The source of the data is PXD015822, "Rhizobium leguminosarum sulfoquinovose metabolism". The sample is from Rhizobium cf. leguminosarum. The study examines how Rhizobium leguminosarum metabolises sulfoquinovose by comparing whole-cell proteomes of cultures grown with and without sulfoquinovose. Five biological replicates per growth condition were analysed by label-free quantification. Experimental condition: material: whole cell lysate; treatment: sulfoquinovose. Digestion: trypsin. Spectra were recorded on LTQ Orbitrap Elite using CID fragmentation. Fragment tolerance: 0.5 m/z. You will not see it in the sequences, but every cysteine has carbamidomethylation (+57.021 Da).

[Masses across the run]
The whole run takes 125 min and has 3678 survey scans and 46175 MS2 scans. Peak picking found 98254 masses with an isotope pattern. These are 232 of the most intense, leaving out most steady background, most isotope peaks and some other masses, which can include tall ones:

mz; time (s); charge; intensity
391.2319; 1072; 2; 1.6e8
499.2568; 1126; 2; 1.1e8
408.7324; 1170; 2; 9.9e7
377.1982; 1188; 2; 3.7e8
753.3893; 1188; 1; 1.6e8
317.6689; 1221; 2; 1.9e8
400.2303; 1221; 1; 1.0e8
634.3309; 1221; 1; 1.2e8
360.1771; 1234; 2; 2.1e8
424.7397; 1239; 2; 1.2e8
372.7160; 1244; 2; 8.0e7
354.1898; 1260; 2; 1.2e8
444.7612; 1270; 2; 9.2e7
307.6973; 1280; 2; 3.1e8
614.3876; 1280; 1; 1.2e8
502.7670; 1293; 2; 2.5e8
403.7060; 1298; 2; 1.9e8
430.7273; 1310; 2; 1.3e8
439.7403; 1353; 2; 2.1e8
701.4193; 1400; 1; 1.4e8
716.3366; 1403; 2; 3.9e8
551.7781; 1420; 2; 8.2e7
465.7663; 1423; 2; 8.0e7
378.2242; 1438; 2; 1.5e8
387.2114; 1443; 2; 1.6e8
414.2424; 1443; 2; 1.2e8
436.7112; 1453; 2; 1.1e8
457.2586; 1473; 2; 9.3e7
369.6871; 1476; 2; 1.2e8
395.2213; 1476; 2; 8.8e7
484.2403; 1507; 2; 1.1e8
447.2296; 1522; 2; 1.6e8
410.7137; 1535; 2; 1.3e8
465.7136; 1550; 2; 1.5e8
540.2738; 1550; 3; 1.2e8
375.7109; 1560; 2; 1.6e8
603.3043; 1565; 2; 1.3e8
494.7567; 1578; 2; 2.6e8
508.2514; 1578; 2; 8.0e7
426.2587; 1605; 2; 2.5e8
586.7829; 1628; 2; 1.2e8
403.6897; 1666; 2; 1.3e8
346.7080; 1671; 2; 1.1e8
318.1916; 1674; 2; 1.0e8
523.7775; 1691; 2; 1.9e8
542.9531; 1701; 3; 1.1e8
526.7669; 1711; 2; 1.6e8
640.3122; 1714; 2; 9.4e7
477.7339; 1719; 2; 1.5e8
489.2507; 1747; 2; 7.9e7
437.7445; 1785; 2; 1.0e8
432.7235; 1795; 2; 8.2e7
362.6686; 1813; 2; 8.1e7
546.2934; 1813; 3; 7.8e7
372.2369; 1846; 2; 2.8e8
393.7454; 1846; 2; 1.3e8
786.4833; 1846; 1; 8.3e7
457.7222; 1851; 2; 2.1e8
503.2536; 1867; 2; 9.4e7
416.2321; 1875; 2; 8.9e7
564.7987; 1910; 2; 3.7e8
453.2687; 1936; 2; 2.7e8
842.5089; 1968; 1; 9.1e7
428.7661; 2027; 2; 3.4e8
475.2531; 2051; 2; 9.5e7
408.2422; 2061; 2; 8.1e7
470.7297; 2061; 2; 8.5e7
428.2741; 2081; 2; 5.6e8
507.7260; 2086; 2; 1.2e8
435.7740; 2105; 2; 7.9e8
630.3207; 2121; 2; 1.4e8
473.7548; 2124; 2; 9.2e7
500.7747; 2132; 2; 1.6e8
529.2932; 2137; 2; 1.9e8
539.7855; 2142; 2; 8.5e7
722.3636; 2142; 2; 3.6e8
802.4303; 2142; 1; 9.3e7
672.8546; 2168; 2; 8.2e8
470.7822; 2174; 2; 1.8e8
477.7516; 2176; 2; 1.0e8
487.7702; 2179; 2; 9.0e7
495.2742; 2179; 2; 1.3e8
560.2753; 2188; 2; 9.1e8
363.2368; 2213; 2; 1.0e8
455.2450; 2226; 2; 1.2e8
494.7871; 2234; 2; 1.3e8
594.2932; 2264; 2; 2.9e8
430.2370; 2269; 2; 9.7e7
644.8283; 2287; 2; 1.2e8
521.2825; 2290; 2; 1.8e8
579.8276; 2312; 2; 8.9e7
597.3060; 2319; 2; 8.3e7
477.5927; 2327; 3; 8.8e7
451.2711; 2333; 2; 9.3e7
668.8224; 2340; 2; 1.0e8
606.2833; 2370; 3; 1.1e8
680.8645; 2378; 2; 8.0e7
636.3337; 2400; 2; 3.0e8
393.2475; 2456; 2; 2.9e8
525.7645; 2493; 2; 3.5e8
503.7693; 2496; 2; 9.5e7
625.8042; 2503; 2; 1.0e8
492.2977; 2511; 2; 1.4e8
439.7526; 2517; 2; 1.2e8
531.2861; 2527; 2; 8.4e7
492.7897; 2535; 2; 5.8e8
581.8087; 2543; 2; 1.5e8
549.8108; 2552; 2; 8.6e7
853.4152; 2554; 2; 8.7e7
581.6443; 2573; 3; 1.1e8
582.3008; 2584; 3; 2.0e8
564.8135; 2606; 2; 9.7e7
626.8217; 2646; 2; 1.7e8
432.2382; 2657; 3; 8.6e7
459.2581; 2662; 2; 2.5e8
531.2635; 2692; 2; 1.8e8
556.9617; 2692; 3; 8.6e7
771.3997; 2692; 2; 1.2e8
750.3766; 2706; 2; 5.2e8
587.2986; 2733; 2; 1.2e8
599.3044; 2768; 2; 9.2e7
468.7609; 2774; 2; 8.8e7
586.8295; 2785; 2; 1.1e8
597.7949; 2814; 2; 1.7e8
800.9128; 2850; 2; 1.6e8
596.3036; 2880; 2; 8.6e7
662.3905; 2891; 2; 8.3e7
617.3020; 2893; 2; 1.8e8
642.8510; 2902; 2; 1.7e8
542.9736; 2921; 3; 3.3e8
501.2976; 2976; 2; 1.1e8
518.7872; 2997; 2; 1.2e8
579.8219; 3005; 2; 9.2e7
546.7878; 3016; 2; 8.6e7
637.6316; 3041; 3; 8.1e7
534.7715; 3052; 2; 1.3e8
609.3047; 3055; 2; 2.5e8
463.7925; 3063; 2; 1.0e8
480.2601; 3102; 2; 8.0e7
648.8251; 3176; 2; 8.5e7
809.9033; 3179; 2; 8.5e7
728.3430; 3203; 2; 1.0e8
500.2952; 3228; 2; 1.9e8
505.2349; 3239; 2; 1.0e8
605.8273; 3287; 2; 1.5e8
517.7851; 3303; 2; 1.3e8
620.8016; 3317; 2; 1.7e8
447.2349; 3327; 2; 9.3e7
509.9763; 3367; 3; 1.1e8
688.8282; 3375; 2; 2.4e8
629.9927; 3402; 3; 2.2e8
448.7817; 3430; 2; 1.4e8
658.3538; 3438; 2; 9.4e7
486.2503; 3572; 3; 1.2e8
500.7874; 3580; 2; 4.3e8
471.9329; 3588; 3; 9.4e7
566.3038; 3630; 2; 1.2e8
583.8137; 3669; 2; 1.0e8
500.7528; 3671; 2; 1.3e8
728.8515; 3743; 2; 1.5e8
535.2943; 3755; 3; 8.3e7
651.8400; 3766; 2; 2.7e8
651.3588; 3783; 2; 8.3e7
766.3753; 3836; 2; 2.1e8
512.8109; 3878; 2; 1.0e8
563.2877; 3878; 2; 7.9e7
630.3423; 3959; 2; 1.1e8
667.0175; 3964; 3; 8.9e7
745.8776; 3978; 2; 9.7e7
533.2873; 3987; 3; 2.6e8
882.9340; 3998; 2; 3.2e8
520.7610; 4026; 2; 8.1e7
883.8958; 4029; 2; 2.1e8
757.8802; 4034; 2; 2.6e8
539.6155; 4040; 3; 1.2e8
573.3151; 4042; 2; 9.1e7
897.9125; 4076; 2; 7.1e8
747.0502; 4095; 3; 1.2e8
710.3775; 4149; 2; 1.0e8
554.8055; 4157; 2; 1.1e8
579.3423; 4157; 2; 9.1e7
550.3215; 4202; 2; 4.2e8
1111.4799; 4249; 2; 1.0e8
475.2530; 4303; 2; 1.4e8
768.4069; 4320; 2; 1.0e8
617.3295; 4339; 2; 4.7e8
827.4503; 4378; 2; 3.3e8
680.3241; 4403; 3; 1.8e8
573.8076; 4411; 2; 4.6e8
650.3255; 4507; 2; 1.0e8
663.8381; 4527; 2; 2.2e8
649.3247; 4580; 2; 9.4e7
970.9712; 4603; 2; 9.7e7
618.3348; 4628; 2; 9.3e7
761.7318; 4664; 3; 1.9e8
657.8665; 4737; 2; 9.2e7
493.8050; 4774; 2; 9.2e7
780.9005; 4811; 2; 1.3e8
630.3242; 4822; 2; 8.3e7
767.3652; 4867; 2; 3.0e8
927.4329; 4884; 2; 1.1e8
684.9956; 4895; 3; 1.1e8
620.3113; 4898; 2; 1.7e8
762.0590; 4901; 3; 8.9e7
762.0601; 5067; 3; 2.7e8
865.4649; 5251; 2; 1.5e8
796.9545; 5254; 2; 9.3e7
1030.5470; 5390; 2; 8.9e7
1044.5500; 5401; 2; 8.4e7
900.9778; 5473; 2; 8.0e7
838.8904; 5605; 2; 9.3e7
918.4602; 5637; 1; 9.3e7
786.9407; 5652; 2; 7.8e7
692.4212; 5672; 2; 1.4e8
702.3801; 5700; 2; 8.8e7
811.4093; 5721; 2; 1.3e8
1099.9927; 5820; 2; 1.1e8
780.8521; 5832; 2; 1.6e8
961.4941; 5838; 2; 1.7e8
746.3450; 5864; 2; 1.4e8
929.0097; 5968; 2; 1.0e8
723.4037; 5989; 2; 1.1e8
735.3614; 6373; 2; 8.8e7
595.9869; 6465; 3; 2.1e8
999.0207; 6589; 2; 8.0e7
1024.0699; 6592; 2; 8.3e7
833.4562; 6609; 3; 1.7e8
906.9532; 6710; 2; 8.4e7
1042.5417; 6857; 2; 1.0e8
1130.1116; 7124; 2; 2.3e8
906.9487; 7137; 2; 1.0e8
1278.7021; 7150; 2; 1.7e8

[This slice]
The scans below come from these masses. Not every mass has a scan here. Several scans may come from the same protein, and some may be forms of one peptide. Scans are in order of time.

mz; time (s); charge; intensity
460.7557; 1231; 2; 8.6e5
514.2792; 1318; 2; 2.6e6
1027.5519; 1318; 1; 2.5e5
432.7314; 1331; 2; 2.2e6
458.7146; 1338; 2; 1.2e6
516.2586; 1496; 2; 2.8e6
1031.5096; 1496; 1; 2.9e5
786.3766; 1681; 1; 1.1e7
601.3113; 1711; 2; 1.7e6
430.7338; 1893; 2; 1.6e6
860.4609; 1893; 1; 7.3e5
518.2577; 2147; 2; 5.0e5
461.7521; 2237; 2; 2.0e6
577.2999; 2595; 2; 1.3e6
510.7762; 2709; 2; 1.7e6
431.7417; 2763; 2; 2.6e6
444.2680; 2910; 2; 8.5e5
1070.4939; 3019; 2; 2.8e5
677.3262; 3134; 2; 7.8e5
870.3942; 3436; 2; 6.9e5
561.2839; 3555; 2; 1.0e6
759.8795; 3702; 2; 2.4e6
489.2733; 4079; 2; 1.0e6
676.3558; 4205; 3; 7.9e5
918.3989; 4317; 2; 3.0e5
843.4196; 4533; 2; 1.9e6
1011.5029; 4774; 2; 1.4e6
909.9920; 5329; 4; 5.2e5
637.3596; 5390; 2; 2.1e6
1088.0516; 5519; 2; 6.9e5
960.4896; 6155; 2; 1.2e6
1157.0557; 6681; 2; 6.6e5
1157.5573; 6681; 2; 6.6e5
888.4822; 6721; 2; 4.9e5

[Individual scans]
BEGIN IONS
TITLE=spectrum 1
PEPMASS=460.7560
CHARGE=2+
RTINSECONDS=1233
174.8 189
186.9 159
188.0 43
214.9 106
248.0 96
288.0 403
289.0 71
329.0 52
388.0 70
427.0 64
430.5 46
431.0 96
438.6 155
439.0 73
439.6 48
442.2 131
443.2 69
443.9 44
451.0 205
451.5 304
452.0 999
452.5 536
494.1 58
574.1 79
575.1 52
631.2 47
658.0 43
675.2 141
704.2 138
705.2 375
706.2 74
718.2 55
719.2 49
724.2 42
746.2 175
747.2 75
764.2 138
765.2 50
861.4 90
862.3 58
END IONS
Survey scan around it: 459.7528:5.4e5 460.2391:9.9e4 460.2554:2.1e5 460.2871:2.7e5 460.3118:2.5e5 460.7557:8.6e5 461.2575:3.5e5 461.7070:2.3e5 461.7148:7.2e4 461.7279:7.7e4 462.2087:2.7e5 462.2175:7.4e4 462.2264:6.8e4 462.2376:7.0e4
Candidates, best first:
  RGNVFTAR (prob. 95%)
Annotation: 174.8 is y1 | 494.1 is y4 | 248.0 is y4 2+ | 764.2 is y7 | 427.0 is b4 | 574.1 is b5 | 675.2 is b6 | 746.2 is b7 | 329.0 is y3-H2O | 718.2 is a7 | 288.0 is b5 2+ or y5-H2O 2+ | 452.0 is precursor-H2O 2+ | 452.5 is precursor-NH3 2+ | 765.2 is y7 iso1

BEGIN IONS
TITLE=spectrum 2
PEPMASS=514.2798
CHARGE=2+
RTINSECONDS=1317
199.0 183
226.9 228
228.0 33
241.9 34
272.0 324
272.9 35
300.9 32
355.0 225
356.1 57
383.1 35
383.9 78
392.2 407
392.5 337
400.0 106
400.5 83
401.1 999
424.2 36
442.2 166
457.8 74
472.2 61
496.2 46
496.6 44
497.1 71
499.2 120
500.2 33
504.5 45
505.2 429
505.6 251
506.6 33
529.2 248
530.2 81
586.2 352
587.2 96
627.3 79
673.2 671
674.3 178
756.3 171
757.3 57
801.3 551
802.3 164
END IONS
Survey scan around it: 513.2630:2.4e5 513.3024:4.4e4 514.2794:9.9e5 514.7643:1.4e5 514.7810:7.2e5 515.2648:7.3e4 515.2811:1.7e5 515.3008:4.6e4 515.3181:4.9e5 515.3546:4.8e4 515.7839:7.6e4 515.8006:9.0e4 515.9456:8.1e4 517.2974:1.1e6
Candidates, best first:
  LLQSGGAEPR (prob. 99%)
Annotation: 272.0 is y2 | 401.1 is y3 | 472.2 is y4 | 529.2 is y5 | 586.2 is y6 | 673.2 is y7 | 801.3 is y8 | 457.8 is y9 2+ | 226.9 is b2 | 355.0 is b3 | 442.2 is b4 | 499.2 is b5 | 627.3 is b7 | 756.3 is b8 | 383.1 is y3-H2O | 424.2 is b4-H2O | 199.0 is a2 | 505.2 is precursor-H2O 2+ | 356.1 is b3 iso1 | 500.2 is b5 iso1 | 530.2 is y5 iso1 | 587.2 is y6 iso1 | 674.3 is y7 iso1 | 757.3 is b8 iso1 | 802.3 is y8 iso1

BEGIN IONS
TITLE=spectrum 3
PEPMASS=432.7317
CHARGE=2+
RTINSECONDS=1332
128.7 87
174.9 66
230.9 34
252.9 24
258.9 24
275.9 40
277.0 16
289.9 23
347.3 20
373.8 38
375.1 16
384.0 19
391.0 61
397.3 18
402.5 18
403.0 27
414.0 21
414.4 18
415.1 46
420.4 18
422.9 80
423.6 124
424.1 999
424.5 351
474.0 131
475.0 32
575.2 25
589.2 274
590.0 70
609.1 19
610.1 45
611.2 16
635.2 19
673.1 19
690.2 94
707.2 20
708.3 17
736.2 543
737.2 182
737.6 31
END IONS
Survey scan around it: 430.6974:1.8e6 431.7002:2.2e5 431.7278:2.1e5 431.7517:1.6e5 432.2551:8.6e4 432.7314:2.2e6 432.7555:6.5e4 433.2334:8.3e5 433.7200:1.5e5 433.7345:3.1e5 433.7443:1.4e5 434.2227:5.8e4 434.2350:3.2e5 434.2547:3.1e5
Candidates, best first:
  KFDAIDR (prob. 99%)
Annotation: 174.9 is y1 | 289.9 is y2 | 403.0 is y3 | 474.0 is y4 | 589.2 is y5 | 736.2 is y6 | 275.9 is b2 | 391.0 is b3 | 575.2 is b5 | 690.2 is b6 | 258.9 is b2-NH3 | 423.6 is precursor-H2O 2+ | 424.5 is precursor-NH3 2+ | 475.0 is y4 iso1 | 590.0 is y5 iso1 | 737.2 is y6 iso1

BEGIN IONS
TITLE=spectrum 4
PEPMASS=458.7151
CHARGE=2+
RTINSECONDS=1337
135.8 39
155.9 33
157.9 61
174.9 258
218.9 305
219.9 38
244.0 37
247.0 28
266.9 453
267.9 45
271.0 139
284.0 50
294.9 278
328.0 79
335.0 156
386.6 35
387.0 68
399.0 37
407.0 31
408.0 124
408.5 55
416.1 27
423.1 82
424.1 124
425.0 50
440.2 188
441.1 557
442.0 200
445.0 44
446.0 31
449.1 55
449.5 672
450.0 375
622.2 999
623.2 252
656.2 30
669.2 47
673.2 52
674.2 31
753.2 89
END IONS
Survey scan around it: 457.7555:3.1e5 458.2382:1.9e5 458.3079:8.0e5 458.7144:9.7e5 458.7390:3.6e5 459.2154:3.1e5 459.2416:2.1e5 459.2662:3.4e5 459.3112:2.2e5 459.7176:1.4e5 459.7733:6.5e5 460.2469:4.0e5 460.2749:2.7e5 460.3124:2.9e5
Candidates, best first:
  YMSQYPK (prob. 65%)
Annotation: 244.0 is y2 | 407.0 is y3 | 622.2 is y5 | 753.2 is y6 | 294.9 is b2 | 673.2 is b5 | 656.2 is b5-NH3 | 266.9 is a2 | 449.5 is precursor-H2O 2+ | 623.2 is y5 iso1

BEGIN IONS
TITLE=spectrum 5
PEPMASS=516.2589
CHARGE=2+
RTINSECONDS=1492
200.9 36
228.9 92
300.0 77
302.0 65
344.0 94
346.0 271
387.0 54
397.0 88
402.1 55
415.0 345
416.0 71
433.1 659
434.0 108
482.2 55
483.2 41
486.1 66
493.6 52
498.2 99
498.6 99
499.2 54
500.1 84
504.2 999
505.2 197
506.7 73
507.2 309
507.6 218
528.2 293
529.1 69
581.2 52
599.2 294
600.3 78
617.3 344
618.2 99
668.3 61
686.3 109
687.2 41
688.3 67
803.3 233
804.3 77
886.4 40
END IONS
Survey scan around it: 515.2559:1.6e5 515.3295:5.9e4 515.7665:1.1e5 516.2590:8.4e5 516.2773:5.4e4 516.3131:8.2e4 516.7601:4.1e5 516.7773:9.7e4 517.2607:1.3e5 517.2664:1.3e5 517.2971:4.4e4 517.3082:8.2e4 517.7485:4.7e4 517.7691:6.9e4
Candidates, best first:
  LDDALASGNR (prob. 99%)
Annotation: 346.0 is y3 | 433.1 is y4 | 504.2 is y5 | 617.3 is y6 | 688.3 is y7 | 803.3 is y8 | 402.1 is y8 2+ | 228.9 is b2 | 344.0 is b3 | 415.0 is b4 | 528.2 is b5 | 599.2 is b6 | 686.3 is b7 | 486.1 is y5-H2O | 397.0 is b4-H2O | 581.2 is b6-H2O | 668.3 is b7-H2O | 200.9 is a2 | 387.0 is a4 | 507.2 is precursor-H2O 2+ | 434.0 is y4 iso1 | 505.2 is y5 iso1 | 529.1 is b5 iso1 | 618.2 is y6 iso1 | 687.2 is b7 iso1 | 804.3 is y8 iso1

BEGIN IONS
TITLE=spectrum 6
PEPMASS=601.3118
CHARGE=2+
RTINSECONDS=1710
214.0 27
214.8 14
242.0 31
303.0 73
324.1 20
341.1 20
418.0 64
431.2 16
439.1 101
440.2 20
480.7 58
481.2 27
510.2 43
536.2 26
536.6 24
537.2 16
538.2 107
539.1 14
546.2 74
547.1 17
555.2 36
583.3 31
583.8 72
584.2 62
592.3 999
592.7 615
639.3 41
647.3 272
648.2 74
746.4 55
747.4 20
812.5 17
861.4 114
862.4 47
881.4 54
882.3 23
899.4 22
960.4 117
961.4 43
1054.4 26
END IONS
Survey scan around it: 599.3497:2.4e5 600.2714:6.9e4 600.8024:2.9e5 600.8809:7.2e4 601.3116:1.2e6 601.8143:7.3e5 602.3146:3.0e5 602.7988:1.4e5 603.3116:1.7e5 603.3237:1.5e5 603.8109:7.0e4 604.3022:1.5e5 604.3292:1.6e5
Candidates, best first:
  QIVDVTQDQR (prob. 99%)
Annotation: 303.0 is y2 | 418.0 is y3 | 546.2 is y4 | 647.3 is y5 | 746.4 is y6 | 861.4 is y7 | 960.4 is y8 | 480.7 is y8 2+ | 242.0 is b2 | 341.1 is b3 | 555.2 is b5 | 899.4 is b8 | 324.1 is b3-NH3 | 439.1 is b4-NH3 | 538.2 is b5-NH3 | 639.3 is b6-NH3 | 881.4 is b8-H2O | 214.0 is a2 | 592.3 is precursor-H2O 2+ | 440.2 is b4-NH3 iso1 | 539.1 is b5-NH3 iso1 | 547.1 is y4 iso1 | 648.2 is y5 iso1 | 747.4 is y6 iso1 | 862.4 is y7 iso1 | 961.4 is y8 iso1

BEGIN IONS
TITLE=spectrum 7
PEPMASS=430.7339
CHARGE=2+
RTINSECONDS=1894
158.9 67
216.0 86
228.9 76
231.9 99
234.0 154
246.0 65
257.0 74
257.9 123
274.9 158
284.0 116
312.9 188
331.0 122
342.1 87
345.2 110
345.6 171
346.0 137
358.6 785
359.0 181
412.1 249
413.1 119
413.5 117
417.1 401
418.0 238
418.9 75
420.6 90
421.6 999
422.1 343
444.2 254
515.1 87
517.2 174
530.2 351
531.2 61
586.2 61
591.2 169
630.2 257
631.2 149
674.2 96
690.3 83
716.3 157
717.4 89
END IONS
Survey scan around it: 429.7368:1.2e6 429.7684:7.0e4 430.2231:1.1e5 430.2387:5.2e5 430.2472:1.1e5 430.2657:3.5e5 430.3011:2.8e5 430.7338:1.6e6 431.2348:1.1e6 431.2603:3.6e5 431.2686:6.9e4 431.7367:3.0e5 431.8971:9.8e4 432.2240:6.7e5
Candidates, best first:
  GSWIAAAGK (prob. 90%)
Annotation: 274.9 is y3 | 346.0 is y4 | 417.1 is y5 | 530.2 is y6 | 716.3 is y7 | 358.6 is y7 2+ | 331.0 is b3 | 444.2 is b4 | 515.1 is b5 | 586.2 is b6 | 257.0 is y3-H2O | 312.9 is b3-H2O | 421.6 is precursor-H2O 2+ | 158.9 is imm W | 531.2 is y6 iso1 | 717.4 is y7 iso1

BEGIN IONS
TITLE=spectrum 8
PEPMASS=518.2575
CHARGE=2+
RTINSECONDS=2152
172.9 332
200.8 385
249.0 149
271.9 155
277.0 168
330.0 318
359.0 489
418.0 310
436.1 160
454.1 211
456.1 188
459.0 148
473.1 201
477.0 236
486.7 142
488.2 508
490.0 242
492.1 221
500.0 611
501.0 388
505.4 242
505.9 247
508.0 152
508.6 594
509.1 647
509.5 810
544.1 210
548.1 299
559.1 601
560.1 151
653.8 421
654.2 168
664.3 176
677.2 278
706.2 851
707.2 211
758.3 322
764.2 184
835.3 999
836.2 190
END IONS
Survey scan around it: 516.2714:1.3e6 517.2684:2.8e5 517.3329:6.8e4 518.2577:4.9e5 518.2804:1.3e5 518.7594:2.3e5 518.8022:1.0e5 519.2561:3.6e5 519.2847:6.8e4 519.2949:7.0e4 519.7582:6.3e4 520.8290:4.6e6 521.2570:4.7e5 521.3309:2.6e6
Candidates, best first:
  SLEFAESPR (prob. 99%)
Annotation: 271.9 is y2 | 359.0 is y3 | 488.2 is y4 | 559.1 is y5 | 706.2 is y6 | 835.3 is y7 | 418.0 is y7 2+ | 200.8 is b2 | 330.0 is b3 | 477.0 is b4 | 548.1 is b5 | 677.2 is b6 | 764.2 is b7 | 459.0 is b4-H2O | 172.9 is a2 | 509.1 is precursor-H2O 2+ | 560.1 is y5 iso1 | 707.2 is y6 iso1 | 836.2 is y7 iso1

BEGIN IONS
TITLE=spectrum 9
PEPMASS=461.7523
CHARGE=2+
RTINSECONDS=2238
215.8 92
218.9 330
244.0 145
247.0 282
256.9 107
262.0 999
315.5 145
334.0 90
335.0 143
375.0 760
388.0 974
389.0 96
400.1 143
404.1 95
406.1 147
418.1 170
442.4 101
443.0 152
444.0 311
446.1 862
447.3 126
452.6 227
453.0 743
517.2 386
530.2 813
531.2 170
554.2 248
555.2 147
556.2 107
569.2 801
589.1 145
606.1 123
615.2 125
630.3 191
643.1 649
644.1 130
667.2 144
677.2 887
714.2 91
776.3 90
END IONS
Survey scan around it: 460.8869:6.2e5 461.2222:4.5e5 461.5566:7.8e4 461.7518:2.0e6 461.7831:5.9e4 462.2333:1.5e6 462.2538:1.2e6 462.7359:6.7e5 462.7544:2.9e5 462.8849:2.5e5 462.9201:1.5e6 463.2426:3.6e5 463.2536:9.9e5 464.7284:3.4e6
Candidates, best first:
  EYLAAISR (prob. 90%)
Annotation: 262.0 is y2 | 375.0 is y3 | 446.1 is y4 | 517.2 is y5 | 630.3 is y6 | 406.1 is b3 | 776.3 is y7-NH3 | 530.2 is b5-H2O | 452.6 is precursor-H2O 2+ | 447.3 is y4 iso1 | 531.2 is b5-H2O iso1

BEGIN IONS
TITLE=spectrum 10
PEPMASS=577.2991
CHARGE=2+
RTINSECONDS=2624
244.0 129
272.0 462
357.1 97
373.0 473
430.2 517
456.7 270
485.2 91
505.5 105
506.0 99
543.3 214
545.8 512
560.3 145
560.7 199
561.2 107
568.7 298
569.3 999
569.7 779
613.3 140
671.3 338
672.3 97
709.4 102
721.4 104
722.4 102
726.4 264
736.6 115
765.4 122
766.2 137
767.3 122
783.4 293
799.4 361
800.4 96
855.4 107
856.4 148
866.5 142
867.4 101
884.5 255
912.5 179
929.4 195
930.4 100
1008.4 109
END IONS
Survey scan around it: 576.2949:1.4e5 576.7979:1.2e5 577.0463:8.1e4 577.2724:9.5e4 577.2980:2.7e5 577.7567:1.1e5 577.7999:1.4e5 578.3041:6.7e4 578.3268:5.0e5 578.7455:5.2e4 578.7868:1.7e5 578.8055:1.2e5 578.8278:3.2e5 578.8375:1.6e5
Candidates, best first: no confident match

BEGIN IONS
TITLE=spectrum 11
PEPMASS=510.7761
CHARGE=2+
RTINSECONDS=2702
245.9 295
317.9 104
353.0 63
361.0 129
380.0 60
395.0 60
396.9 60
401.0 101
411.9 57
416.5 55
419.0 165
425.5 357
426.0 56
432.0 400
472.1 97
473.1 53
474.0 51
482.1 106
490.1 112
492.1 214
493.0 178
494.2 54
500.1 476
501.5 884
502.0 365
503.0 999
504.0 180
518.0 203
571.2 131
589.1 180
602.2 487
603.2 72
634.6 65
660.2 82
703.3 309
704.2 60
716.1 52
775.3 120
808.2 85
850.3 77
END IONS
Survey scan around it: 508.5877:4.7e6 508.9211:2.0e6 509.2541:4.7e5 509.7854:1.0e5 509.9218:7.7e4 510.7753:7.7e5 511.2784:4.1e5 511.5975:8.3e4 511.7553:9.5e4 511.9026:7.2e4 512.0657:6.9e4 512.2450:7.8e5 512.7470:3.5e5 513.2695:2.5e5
Candidates, best first:
  LGFTVAADAR (prob. 99%)
Annotation: 245.9 is y2 | 361.0 is y3 | 432.0 is y4 | 503.0 is y5 | 602.2 is y6 | 703.3 is y7 | 850.3 is y8 | 425.5 is y8 2+ | 317.9 is b3 | 419.0 is b4 | 518.0 is b5 | 589.1 is b6 | 660.2 is b7 | 775.3 is b8 | 416.5 is y8-H2O 2+ | 401.0 is b4-H2O | 500.1 is b5-H2O | 571.2 is b6-H2O | 490.1 is a5 | 501.5 is precursor-H2O 2+ | 504.0 is y5 iso1 | 603.2 is y6 iso1 | 704.2 is y7 iso1

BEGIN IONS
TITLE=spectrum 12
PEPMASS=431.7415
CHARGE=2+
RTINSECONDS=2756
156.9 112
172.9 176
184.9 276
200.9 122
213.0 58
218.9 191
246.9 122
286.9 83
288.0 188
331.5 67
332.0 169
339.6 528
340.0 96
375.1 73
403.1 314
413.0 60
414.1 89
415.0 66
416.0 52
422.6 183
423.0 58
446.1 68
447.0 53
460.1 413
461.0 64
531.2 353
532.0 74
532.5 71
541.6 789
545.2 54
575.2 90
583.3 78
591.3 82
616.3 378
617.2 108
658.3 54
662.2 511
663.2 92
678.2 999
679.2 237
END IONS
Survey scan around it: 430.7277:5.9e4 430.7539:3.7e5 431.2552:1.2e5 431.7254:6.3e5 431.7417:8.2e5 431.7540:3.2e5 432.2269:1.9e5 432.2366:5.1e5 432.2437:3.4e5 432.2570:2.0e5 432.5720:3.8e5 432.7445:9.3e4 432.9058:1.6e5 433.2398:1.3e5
Candidates, best first:
  LAFAGDLR (prob. 99%)
Annotation: 288.0 is y2 | 460.1 is y4 | 531.2 is y5 | 678.2 is y6 | 339.6 is y6 2+ | 184.9 is b2 | 332.0 is b3 | 575.2 is b6 | 156.9 is a2 or y1-H2O | 403.1 is y3 or b4 | 422.6 is precursor-H2O 2+ | 461.0 is y4 iso1 | 532.0 is y5 iso1 | 679.2 is y6 iso1

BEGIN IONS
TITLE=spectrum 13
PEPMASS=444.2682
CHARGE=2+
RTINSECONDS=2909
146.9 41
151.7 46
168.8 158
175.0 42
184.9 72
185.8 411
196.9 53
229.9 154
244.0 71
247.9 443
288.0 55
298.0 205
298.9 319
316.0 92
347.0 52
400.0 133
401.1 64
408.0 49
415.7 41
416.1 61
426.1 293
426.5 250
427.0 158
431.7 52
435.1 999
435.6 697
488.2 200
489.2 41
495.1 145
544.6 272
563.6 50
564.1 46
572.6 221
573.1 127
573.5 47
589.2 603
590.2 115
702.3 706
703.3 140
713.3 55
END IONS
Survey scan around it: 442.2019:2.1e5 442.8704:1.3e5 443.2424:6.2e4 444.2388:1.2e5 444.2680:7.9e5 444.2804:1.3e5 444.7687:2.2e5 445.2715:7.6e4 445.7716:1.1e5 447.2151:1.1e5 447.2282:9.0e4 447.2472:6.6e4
Candidates, best first:
  GQLTSLLR (prob. 98%)
Annotation: 175.0 is y1 | 288.0 is y2 | 401.1 is y3 | 488.2 is y4 | 589.2 is y5 | 702.3 is y6 | 415.7 is y7 2+ | 185.8 is b2 | 298.9 is b3 | 400.0 is b4 | 713.3 is b7 | 168.8 is b2-NH3 | 435.1 is precursor-H2O 2+ | 489.2 is y4 iso1 | 590.2 is y5 iso1 | 703.3 is y6 iso1

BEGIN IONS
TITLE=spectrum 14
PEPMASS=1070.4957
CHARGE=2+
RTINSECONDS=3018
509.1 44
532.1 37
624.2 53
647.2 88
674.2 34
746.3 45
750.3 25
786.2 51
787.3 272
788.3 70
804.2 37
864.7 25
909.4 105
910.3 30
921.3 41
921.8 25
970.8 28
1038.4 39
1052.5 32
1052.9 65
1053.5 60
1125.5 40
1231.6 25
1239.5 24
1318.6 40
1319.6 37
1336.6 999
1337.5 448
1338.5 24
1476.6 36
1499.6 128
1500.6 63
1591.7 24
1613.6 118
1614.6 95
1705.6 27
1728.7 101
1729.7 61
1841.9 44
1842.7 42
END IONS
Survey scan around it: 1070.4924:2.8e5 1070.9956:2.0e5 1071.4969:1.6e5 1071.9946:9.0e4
Candidates, best first:
  QAVIDNYPNSEYVDDAQAK (prob. 99%)
Annotation: 532.1 is y5 | 647.2 is y6 | 746.3 is y7 | 909.4 is y8 | 1038.4 is y9 | 1125.5 is y10 | 1239.5 is y11 | 1336.6 is y12 | 1499.6 is y13 | 750.3 is y13 2+ | 1613.6 is y14 | 1728.7 is y15 | 864.7 is y15 2+ | 1841.9 is y16 | 921.3 is y16 2+ | 970.8 is y17 2+ | 804.2 is b7 | 1231.6 is b11 | 1318.6 is y12-H2O | 509.1 is b5-H2O | 624.2 is b6-NH3 | 786.2 is b7-H2O | 787.3 is b7-NH3 | 1476.6 is b13-NH3 | 1591.7 is b14-NH3 | 1705.6 is b15-H2O | 788.3 is b7-NH3 iso1 | 910.3 is y8 iso1 | 1337.5 is y12 iso1 | 1500.6 is y13 iso1 | 1614.6 is y14 iso1 | 1729.7 is y15 iso1 | 1842.7 is y16 iso1

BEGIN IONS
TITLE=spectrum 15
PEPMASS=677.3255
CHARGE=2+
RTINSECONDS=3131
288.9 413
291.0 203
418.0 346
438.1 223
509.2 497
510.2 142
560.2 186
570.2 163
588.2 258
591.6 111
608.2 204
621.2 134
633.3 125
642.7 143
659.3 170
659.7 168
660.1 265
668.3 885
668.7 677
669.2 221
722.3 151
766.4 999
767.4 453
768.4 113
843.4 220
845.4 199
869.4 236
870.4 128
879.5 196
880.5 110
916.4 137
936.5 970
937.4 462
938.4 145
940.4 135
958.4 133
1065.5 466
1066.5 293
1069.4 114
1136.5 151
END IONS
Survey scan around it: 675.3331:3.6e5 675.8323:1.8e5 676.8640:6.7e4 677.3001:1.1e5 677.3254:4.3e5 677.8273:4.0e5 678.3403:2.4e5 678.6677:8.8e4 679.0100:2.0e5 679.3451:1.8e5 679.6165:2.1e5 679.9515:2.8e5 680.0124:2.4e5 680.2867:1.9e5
Candidates, best first:
  CGAEGLSAVAFGSK (prob. 90%)
  CGAEGLSGLAFGSK (prob. 10%)
More than one peptide fits the precursor and some of the fragments.
Annotation, assuming the first: 291.0 is y3 | 438.1 is y4 | 509.2 is y5 | 608.2 is y6 | 766.4 is y8 | 879.5 is y9 | 936.5 is y10 | 1065.5 is y11 | 1136.5 is y12 | 288.9 is b3 | 418.0 is b4 | 588.2 is b6 | 845.4 is b9 | 916.4 is b10 | 570.2 is b6-H2O | 560.2 is a6 | 668.3 is precursor-H2O 2+ | 510.2 is y5 iso1 | 767.4 is y8 iso1 | 880.5 is y9 iso1 | 937.4 is y10 iso1 | 1066.5 is y11 iso1

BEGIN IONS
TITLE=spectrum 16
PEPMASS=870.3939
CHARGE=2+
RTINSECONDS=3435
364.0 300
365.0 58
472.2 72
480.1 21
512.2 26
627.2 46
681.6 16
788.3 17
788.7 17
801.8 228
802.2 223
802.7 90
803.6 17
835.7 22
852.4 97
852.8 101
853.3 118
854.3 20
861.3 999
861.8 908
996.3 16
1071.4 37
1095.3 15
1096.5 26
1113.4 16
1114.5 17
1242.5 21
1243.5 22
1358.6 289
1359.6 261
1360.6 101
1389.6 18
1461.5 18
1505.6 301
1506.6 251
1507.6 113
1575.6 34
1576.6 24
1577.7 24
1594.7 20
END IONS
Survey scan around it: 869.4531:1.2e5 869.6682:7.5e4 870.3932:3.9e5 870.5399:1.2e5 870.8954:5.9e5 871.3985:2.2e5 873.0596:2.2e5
Candidates, best first:
  HPFGTENACVFFADK (prob. 99%)
Annotation: 480.1 is y4 | 627.2 is y5 | 1071.4 is y9 | 1358.6 is y12 | 1505.6 is y13 | 801.8 is y14 2+ | 1113.4 is b10 | 364.0 is b3-H2O | 996.3 is b9-H2O | 1095.3 is b10-H2O | 1096.5 is b10-NH3 | 1242.5 is b11-H2O | 1243.5 is b11-NH3 | 1389.6 is b12-H2O | 1575.6 is b14-H2O | 512.2 is a5 | 861.3 is precursor-H2O 2+ | 365.0 is b3-H2O iso1 | 1359.6 is y12 iso1 | 1506.6 is y13 iso1

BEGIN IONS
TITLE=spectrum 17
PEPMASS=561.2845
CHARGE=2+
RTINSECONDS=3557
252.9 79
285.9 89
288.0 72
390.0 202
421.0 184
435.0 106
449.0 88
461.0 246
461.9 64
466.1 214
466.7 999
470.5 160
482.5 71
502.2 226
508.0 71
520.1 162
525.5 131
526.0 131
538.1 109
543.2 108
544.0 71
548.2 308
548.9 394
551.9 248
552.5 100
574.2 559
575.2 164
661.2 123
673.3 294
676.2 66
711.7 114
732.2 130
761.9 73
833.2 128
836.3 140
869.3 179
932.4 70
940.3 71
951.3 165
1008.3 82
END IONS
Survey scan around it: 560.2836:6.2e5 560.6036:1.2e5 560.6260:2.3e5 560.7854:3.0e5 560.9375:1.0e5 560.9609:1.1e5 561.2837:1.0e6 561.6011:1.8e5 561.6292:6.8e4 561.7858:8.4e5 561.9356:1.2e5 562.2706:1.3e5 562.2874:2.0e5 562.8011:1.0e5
Candidates, best first: none found

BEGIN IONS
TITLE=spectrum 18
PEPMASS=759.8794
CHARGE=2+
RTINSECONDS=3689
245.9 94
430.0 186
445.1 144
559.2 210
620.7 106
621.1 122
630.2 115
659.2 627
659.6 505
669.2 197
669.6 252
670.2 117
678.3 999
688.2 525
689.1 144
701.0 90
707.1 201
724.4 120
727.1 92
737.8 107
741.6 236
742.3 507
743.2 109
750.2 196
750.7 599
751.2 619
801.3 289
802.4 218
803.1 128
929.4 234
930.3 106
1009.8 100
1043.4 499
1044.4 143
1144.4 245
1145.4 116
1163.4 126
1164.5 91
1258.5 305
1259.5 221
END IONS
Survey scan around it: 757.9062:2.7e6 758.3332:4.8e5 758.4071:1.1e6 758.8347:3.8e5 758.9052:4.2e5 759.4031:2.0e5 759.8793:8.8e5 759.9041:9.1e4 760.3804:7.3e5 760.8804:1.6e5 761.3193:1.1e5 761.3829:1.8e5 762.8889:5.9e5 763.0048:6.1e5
Candidates, best first:
  YPNTNQIEEALAR (prob. 99%)
Annotation: 245.9 is y2 | 430.0 is y4 | 559.2 is y5 | 688.2 is y6 | 801.3 is y7 | 929.4 is y8 | 1043.4 is y9 | 1144.4 is y10 | 1258.5 is y11 | 630.2 is y11 2+ | 678.3 is y12 2+ | 620.7 is y11-H2O 2+ | 669.2 is y12-H2O 2+ | 751.2 is precursor-H2O 2+ | 689.1 is y6 iso1 | 930.3 is y8 iso1 | 1044.4 is y9 iso1 | 1145.4 is y10 iso1 | 1259.5 is y11 iso1

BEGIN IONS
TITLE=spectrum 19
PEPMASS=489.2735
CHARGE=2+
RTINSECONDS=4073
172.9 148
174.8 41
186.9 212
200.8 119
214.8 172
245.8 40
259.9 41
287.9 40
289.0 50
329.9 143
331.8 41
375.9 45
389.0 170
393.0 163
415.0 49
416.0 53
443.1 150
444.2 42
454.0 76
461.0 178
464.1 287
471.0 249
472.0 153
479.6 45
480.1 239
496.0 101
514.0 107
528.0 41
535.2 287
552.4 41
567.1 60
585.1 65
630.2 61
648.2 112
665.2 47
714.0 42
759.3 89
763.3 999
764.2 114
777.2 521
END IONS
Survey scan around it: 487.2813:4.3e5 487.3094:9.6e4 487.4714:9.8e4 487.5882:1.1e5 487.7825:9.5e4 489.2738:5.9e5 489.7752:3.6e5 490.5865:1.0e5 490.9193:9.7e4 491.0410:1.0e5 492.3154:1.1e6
Candidates, best first:
  TLDLAAFAR (prob. 99%)
Annotation: 174.8 is y1 | 393.0 is y3 | 464.1 is y4 | 535.2 is y5 | 648.2 is y6 | 763.3 is y7 | 214.8 is b2 | 329.9 is b3 | 443.1 is b4 | 514.0 is b5 | 585.1 is b6 | 375.9 is y3-NH3 | 630.2 is y6-H2O | 496.0 is b5-H2O | 567.1 is b6-H2O | 186.9 is a2 | 415.0 is a4 | 480.1 is precursor-H2O 2+ | 444.2 is b4 iso1 | 764.2 is y7 iso1

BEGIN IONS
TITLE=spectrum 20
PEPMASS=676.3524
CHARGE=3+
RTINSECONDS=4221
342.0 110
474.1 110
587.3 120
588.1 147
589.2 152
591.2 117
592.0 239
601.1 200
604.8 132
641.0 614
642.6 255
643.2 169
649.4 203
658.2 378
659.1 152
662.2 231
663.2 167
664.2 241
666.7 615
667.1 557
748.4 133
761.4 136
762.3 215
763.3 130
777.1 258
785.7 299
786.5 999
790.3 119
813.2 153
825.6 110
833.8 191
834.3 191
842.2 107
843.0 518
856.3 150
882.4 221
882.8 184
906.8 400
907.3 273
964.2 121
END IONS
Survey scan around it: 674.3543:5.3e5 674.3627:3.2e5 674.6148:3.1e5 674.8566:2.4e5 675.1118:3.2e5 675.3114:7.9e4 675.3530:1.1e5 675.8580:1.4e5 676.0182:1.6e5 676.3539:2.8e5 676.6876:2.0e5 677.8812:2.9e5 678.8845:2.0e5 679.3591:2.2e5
Candidates, best first: none found

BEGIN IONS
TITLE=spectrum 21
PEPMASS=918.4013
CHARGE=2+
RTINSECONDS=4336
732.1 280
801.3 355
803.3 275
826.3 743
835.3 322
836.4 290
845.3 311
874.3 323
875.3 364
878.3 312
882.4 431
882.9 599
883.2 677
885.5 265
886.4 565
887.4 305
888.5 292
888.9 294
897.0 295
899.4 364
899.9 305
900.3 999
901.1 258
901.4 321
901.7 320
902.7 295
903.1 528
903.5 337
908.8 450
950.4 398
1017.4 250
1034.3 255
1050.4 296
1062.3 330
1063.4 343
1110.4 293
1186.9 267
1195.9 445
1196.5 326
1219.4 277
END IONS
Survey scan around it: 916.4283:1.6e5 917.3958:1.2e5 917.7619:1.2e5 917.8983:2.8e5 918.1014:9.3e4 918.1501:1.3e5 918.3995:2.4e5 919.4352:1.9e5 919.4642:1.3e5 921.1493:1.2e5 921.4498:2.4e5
Candidates, best first: no confident match

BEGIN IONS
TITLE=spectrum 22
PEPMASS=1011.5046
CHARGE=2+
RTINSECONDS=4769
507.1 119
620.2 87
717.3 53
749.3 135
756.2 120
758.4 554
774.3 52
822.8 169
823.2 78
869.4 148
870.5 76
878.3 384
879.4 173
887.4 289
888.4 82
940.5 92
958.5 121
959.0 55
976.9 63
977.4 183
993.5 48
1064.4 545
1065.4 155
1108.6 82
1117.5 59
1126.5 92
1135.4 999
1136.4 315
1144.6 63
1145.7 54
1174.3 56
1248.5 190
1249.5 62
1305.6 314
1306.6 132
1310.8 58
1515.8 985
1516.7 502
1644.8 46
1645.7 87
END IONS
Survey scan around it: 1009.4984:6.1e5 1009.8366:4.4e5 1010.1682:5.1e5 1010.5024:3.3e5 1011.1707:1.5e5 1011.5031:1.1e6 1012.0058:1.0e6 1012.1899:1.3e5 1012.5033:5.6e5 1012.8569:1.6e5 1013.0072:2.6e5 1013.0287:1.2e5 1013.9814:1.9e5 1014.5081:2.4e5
Candidates, best first:
  TYLEPLGIASVEESEASAR (prob. 99%)
Annotation: 620.2 is y6 | 749.3 is y7 | 878.3 is y8 | 977.4 is y9 | 1064.4 is y10 | 1135.4 is y11 | 1248.5 is y12 | 1305.6 is y13 | 1515.8 is y15 | 758.4 is y15 2+ | 1644.8 is y16 | 822.8 is y16 2+ | 507.1 is b4 | 717.3 is b6 | 774.3 is b7 | 887.4 is b8 | 958.5 is b9 | 1144.6 is b11 | 1117.5 is y11-H2O | 756.2 is b7-H2O | 869.4 is b8-H2O | 940.5 is b9-H2O | 1126.5 is b11-H2O | 870.5 is b8-H2O iso1 | 879.4 is y8 iso1 | 888.4 is b8 iso1 | 1065.4 is y10 iso1 | 1136.4 is y11 iso1 | 1145.7 is b11 iso1 | 1249.5 is y12 iso1 | 1306.6 is y13 iso1 | 1516.7 is y15 iso1

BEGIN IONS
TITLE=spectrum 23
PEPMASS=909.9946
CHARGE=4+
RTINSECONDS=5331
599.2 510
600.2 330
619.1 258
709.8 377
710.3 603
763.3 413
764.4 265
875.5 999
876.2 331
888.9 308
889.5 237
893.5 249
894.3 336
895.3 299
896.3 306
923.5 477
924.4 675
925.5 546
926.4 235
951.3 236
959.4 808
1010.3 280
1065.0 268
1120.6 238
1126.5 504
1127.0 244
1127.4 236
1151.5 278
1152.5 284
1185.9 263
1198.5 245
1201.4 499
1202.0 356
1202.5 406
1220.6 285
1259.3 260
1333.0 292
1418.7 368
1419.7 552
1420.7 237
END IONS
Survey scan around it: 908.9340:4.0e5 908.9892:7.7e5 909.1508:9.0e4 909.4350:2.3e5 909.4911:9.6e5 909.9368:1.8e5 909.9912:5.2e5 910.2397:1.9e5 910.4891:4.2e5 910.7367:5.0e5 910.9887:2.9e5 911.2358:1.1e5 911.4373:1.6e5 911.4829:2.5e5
Candidates, best first: unknown

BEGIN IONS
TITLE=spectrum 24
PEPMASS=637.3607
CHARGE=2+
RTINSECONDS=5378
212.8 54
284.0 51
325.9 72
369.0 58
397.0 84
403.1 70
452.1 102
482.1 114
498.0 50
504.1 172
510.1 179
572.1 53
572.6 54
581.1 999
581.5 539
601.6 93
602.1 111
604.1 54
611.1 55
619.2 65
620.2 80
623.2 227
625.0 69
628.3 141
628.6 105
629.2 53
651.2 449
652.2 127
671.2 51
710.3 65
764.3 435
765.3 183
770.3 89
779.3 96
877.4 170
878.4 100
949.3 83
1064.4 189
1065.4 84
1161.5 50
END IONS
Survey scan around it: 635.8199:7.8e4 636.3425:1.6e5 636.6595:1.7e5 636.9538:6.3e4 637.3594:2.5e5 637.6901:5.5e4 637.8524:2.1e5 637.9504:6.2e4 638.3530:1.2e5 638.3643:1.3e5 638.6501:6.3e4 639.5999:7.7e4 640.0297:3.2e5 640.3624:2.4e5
Candidates, best first:
  APDLLLFTVER (prob. 99%)
Annotation: 403.1 is y3 | 504.1 is y4 | 651.2 is y5 | 325.9 is y5 2+ | 764.3 is y6 | 877.4 is y7 | 601.6 is y10 2+ | 284.0 is b3 | 397.0 is b4 | 510.1 is b5 | 623.2 is b6 | 770.3 is b7 | 369.0 is a4 | 628.3 is precursor-H2O 2+ | 652.2 is y5 iso1 | 765.3 is y6 iso1 | 878.4 is y7 iso1

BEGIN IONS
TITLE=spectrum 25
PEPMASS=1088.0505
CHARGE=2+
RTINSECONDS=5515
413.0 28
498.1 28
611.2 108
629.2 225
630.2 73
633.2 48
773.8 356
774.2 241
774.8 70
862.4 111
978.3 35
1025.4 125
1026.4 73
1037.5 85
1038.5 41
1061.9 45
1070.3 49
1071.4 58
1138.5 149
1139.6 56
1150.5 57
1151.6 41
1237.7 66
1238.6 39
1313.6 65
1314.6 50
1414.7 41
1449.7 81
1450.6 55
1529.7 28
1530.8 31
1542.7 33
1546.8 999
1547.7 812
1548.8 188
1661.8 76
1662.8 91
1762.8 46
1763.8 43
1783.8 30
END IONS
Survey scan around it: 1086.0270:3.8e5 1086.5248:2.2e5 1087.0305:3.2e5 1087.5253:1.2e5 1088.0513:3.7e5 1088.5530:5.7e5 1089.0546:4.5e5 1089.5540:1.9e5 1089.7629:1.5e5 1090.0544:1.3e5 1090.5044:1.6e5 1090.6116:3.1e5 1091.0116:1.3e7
Candidates, best first:
  LGLETDPPDVLYTQGLANMK (prob. 99%)
Annotation: 633.2 is y6 | 862.4 is y8 | 1025.4 is y9 | 1138.5 is y10 | 1237.7 is y11 | 1449.7 is y13 | 1546.8 is y14 | 773.8 is y14 2+ | 1661.8 is y15 | 1762.8 is y16 | 629.2 is b6 | 1037.5 is b10 | 1150.5 is b11 | 1313.6 is b12 | 1414.7 is b13 | 1542.7 is b14 | 1783.8 is b17 | 1529.7 is y14-NH3 | 611.2 is b6-H2O | 630.2 is b6 iso1 | 1026.4 is y9 iso1 | 1038.5 is b10 iso1 | 1139.6 is y10 iso1 | 1151.6 is b11 iso1 | 1238.6 is y11 iso1 | 1314.6 is b12 iso1 | 1450.6 is y13 iso1 | 1530.8 is y14-NH3 iso1 | 1547.7 is y14 iso1 | 1662.8 is y15 iso1 | 1763.8 is y16 iso1

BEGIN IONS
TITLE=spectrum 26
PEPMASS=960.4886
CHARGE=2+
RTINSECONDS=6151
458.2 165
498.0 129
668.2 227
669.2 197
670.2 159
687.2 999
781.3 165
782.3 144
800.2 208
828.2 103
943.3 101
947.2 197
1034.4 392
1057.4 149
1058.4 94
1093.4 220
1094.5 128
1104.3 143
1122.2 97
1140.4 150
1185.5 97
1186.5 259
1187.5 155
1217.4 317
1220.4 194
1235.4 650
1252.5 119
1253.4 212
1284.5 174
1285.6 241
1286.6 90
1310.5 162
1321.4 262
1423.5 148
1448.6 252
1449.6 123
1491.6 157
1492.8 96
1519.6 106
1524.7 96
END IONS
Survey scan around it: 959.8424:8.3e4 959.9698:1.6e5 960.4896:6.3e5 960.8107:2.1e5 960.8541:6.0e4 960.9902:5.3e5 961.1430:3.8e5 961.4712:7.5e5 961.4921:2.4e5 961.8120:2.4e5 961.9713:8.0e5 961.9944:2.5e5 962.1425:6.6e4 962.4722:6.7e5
Candidates, best first:
  SQDAAYVQYLIGLTYSK (prob. 90%)
Annotation: 498.0 is y4 | 668.2 is y6 | 781.3 is y7 | 1057.4 is y9 | 1185.5 is y10 | 1284.5 is y11 | 1252.5 is b11 | 1122.2 is b10-NH3 | 1235.4 is b11-NH3 | 1058.4 is y9 iso1

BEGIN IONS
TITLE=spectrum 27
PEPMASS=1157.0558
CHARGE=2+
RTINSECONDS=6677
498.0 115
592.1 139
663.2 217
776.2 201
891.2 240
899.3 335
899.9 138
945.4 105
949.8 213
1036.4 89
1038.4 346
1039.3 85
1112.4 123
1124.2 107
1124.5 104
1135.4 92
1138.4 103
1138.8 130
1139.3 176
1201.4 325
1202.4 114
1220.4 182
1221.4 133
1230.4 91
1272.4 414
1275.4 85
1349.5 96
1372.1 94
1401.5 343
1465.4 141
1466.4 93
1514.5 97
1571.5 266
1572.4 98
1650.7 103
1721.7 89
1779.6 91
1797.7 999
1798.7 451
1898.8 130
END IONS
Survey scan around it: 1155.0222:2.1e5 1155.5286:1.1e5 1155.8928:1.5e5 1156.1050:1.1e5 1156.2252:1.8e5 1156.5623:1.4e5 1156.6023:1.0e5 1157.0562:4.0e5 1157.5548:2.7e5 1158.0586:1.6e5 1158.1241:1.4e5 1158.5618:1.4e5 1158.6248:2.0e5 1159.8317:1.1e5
Candidates, best first:
  IGLMTPEGLEAYFDIAGSSADR (prob. 99%)
Annotation: 592.1 is y6 | 663.2 is y7 | 776.2 is y8 | 891.2 is y9 | 1038.4 is y10 | 1201.4 is y11 | 1272.4 is y12 | 1401.5 is y13 | 1514.5 is y14 | 1571.5 is y15 | 1797.7 is y17 | 899.3 is y17 2+ | 1898.8 is y18 | 949.8 is y18 2+ | 1112.4 is b11 | 1275.4 is b12 | 1650.7 is b15 | 1721.7 is b16 | 1779.6 is y17-H2O | 498.0 is b5-H2O | 1039.3 is y10 iso1 | 1202.4 is y11 iso1 | 1572.4 is y15 iso1 | 1798.7 is y17 iso1

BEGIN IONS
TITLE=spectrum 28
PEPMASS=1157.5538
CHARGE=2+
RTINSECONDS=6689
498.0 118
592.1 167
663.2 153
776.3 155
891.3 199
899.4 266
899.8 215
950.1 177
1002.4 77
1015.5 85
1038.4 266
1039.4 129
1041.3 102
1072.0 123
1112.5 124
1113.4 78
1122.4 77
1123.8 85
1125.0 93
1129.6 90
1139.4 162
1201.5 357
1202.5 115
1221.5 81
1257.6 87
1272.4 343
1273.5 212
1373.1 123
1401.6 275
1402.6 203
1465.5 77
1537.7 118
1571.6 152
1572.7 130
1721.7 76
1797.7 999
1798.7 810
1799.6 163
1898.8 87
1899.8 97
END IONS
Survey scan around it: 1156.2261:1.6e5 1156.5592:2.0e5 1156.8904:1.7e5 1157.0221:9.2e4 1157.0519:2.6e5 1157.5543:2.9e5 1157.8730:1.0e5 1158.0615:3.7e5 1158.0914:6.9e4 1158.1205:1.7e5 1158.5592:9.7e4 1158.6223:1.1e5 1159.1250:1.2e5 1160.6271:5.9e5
Candidates, best first:
  IGLMTPEGLEAYFDIAGSSADR via the M+1 peak (prob. 99%)
Annotation: 592.1 is y6 | 663.2 is y7 | 776.3 is y8 | 891.3 is y9 | 1038.4 is y10 | 1201.5 is y11 | 1272.4 is y12 | 1401.6 is y13 | 1571.6 is y15 | 1797.7 is y17 | 899.4 is y17 2+ | 1898.8 is y18 | 950.1 is y18 2+ | 1015.5 is y19 2+ | 1072.0 is y20 2+ | 1041.3 is b10 | 1112.5 is b11 | 1537.7 is b14 | 1721.7 is b16 | 1257.6 is b12-H2O | 1039.4 is y10 iso1 | 1113.4 is b11 iso1 | 1202.5 is y11 iso1 | 1273.5 is y12 iso1 | 1402.6 is y13 iso1 | 1572.7 is y15 iso1 | 1798.7 is y17 iso1 | 1899.8 is y18 iso1

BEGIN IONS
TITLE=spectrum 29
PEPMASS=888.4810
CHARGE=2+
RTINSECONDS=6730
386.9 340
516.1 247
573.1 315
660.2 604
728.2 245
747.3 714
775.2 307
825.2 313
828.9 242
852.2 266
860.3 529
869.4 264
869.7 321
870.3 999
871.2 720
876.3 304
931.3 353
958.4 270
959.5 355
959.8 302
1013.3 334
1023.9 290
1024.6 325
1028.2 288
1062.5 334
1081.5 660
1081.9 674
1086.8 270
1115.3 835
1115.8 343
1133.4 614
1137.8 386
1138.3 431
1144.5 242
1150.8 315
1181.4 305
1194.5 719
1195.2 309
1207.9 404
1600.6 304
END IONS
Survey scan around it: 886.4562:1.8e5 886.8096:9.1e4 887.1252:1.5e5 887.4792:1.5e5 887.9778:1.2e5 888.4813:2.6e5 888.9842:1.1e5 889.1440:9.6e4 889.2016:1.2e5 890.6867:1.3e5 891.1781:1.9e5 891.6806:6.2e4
Candidates, best first:
  LAEQSIAMALSSLWVR via the M+1 peak (prob. 99%)
Annotation: 573.1 is y4 | 660.2 is y5 | 747.3 is y6 | 860.3 is y7 | 931.3 is y8 | 1062.5 is y9 | 1133.4 is y10 | 1028.2 is b10 | 1115.3 is b11 | 1600.6 is b15

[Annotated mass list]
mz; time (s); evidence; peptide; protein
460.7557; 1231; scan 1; RGNVFTAR; VOC family protein (A0A7Y2W5B5)
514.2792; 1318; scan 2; LLQSGGAEPR; Outer membrane protein assembly factor BamD (A0ACD5EZC3)
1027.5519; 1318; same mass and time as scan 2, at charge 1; LLQSGGAEPR; Outer membrane protein assembly factor BamD (A0ACD5EZC3)
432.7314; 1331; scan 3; KFDAIDR; Outer membrane protein assembly factor BamD (A0ACD5EZC3)
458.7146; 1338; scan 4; YMSQYPK (uncertain); Outer membrane protein assembly factor BamD (A0ACD5EZC3), if the peptide is right
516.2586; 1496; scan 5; LDDALASGNR; Outer membrane protein assembly factor BamD (A0ACD5EZC3)
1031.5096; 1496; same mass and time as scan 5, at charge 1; LDDALASGNR; Outer membrane protein assembly factor BamD (A0ACD5EZC3)
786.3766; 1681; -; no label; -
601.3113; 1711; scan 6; QIVDVTQDQR; Outer membrane protein assembly factor BamD (A0ACD5EZC3)
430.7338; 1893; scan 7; GSWIAAAGK; Outer membrane protein assembly factor BamD (A0ACD5EZC3)
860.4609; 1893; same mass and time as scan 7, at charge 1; GSWIAAAGK; Outer membrane protein assembly factor BamD (A0ACD5EZC3)
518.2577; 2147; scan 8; SLEFAESPR; Methyltransferase domain-containing protein (A0A7K3VMB2)
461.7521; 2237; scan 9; EYLAAISR; Outer membrane protein assembly factor BamD (A0ACD5EZC3)
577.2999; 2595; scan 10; no label; -
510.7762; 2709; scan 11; LGFTVAADAR; VOC family protein (A0A7Y2W5B5)
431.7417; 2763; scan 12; LAFAGDLR; VOC family protein (A0A7Y2W5B5)
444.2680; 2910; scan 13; GQLTSLLR; a variant or close relative of Methyltransferase domain-containing protein (A0A7K3VMB2)
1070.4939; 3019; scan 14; QAVIDNYPNSEYVDDAQAK; Outer membrane protein assembly factor BamD (A0ACD5EZC3)
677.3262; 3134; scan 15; CGAEGLSAVAFGSK; VOC family protein (A0A7Y2W5B5)
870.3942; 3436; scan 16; HPFGTENACVFFADK; VOC family protein (A0A7Y2W5B5)
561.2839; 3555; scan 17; no label; -
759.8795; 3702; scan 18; YPNTNQIEEALAR; Outer membrane protein assembly factor BamD (A0ACD5EZC3)
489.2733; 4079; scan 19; TLDLAAFAR; Type III glutamate--ammonia ligase (A0A179BW14)
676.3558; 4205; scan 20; no label; -
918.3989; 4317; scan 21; no label; -
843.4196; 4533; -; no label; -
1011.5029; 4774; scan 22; TYLEPLGIASVEESEASAR; VOC family protein (A0A7Y2W5B5)
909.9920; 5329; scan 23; no label; -
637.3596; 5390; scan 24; APDLLLFTVER; VOC family protein (A0A7Y2W5B5)
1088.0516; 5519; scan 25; LGLETDPPDVLYTQGLANMK; Outer membrane protein assembly factor BamD (A0ACD5EZC3)
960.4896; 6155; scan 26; SQDAAYVQYLIGLTYSK; Outer membrane protein assembly factor BamD (A0ACD5EZC3)
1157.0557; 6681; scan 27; IGLMTPEGLEAYFDIAGSSADR; VOC family protein (A0A7Y2W5B5)
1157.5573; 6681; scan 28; IGLMTPEGLEAYFDIAGSSADR via the M+1 peak; VOC family protein (A0A7Y2W5B5)
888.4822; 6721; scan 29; LAEQSIAMALSSLWVR via the M+1 peak; Methyltransferase domain-containing protein (A0A7K3VMB2)

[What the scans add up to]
- Scans 1, 11, 12, 15, 16, 22, 24, 27 and 28: 8 peptides of VOC family protein (HLI17_11520, A0A7Y2W5B5, Rhizobium laguerreae). These scans cover residues 31-82, 90-103, 143-161 and 224-245 of its 298 residues.
- Scans 2, 3, 5, 6, 7, 9, 14, 18, 25 and 26: 10 peptides of Outer membrane protein assembly factor BamD (A4A59_015030, A0ACD5EZC3, Rhizobium leguminosarum). These scans cover residues 43-62, 72-78, 103-112, 120-146, 156-174, 198-205, 213-225, 262-271 and 275-283 of its 289 residues. Scan 4 may belong here too.
- Scans 8, 13 and 29: 3 peptides of Methyltransferase domain-containing protein (GR257_26215, A0A7K3VMB2, Rhizobium leguminosarum) or of its close relatives.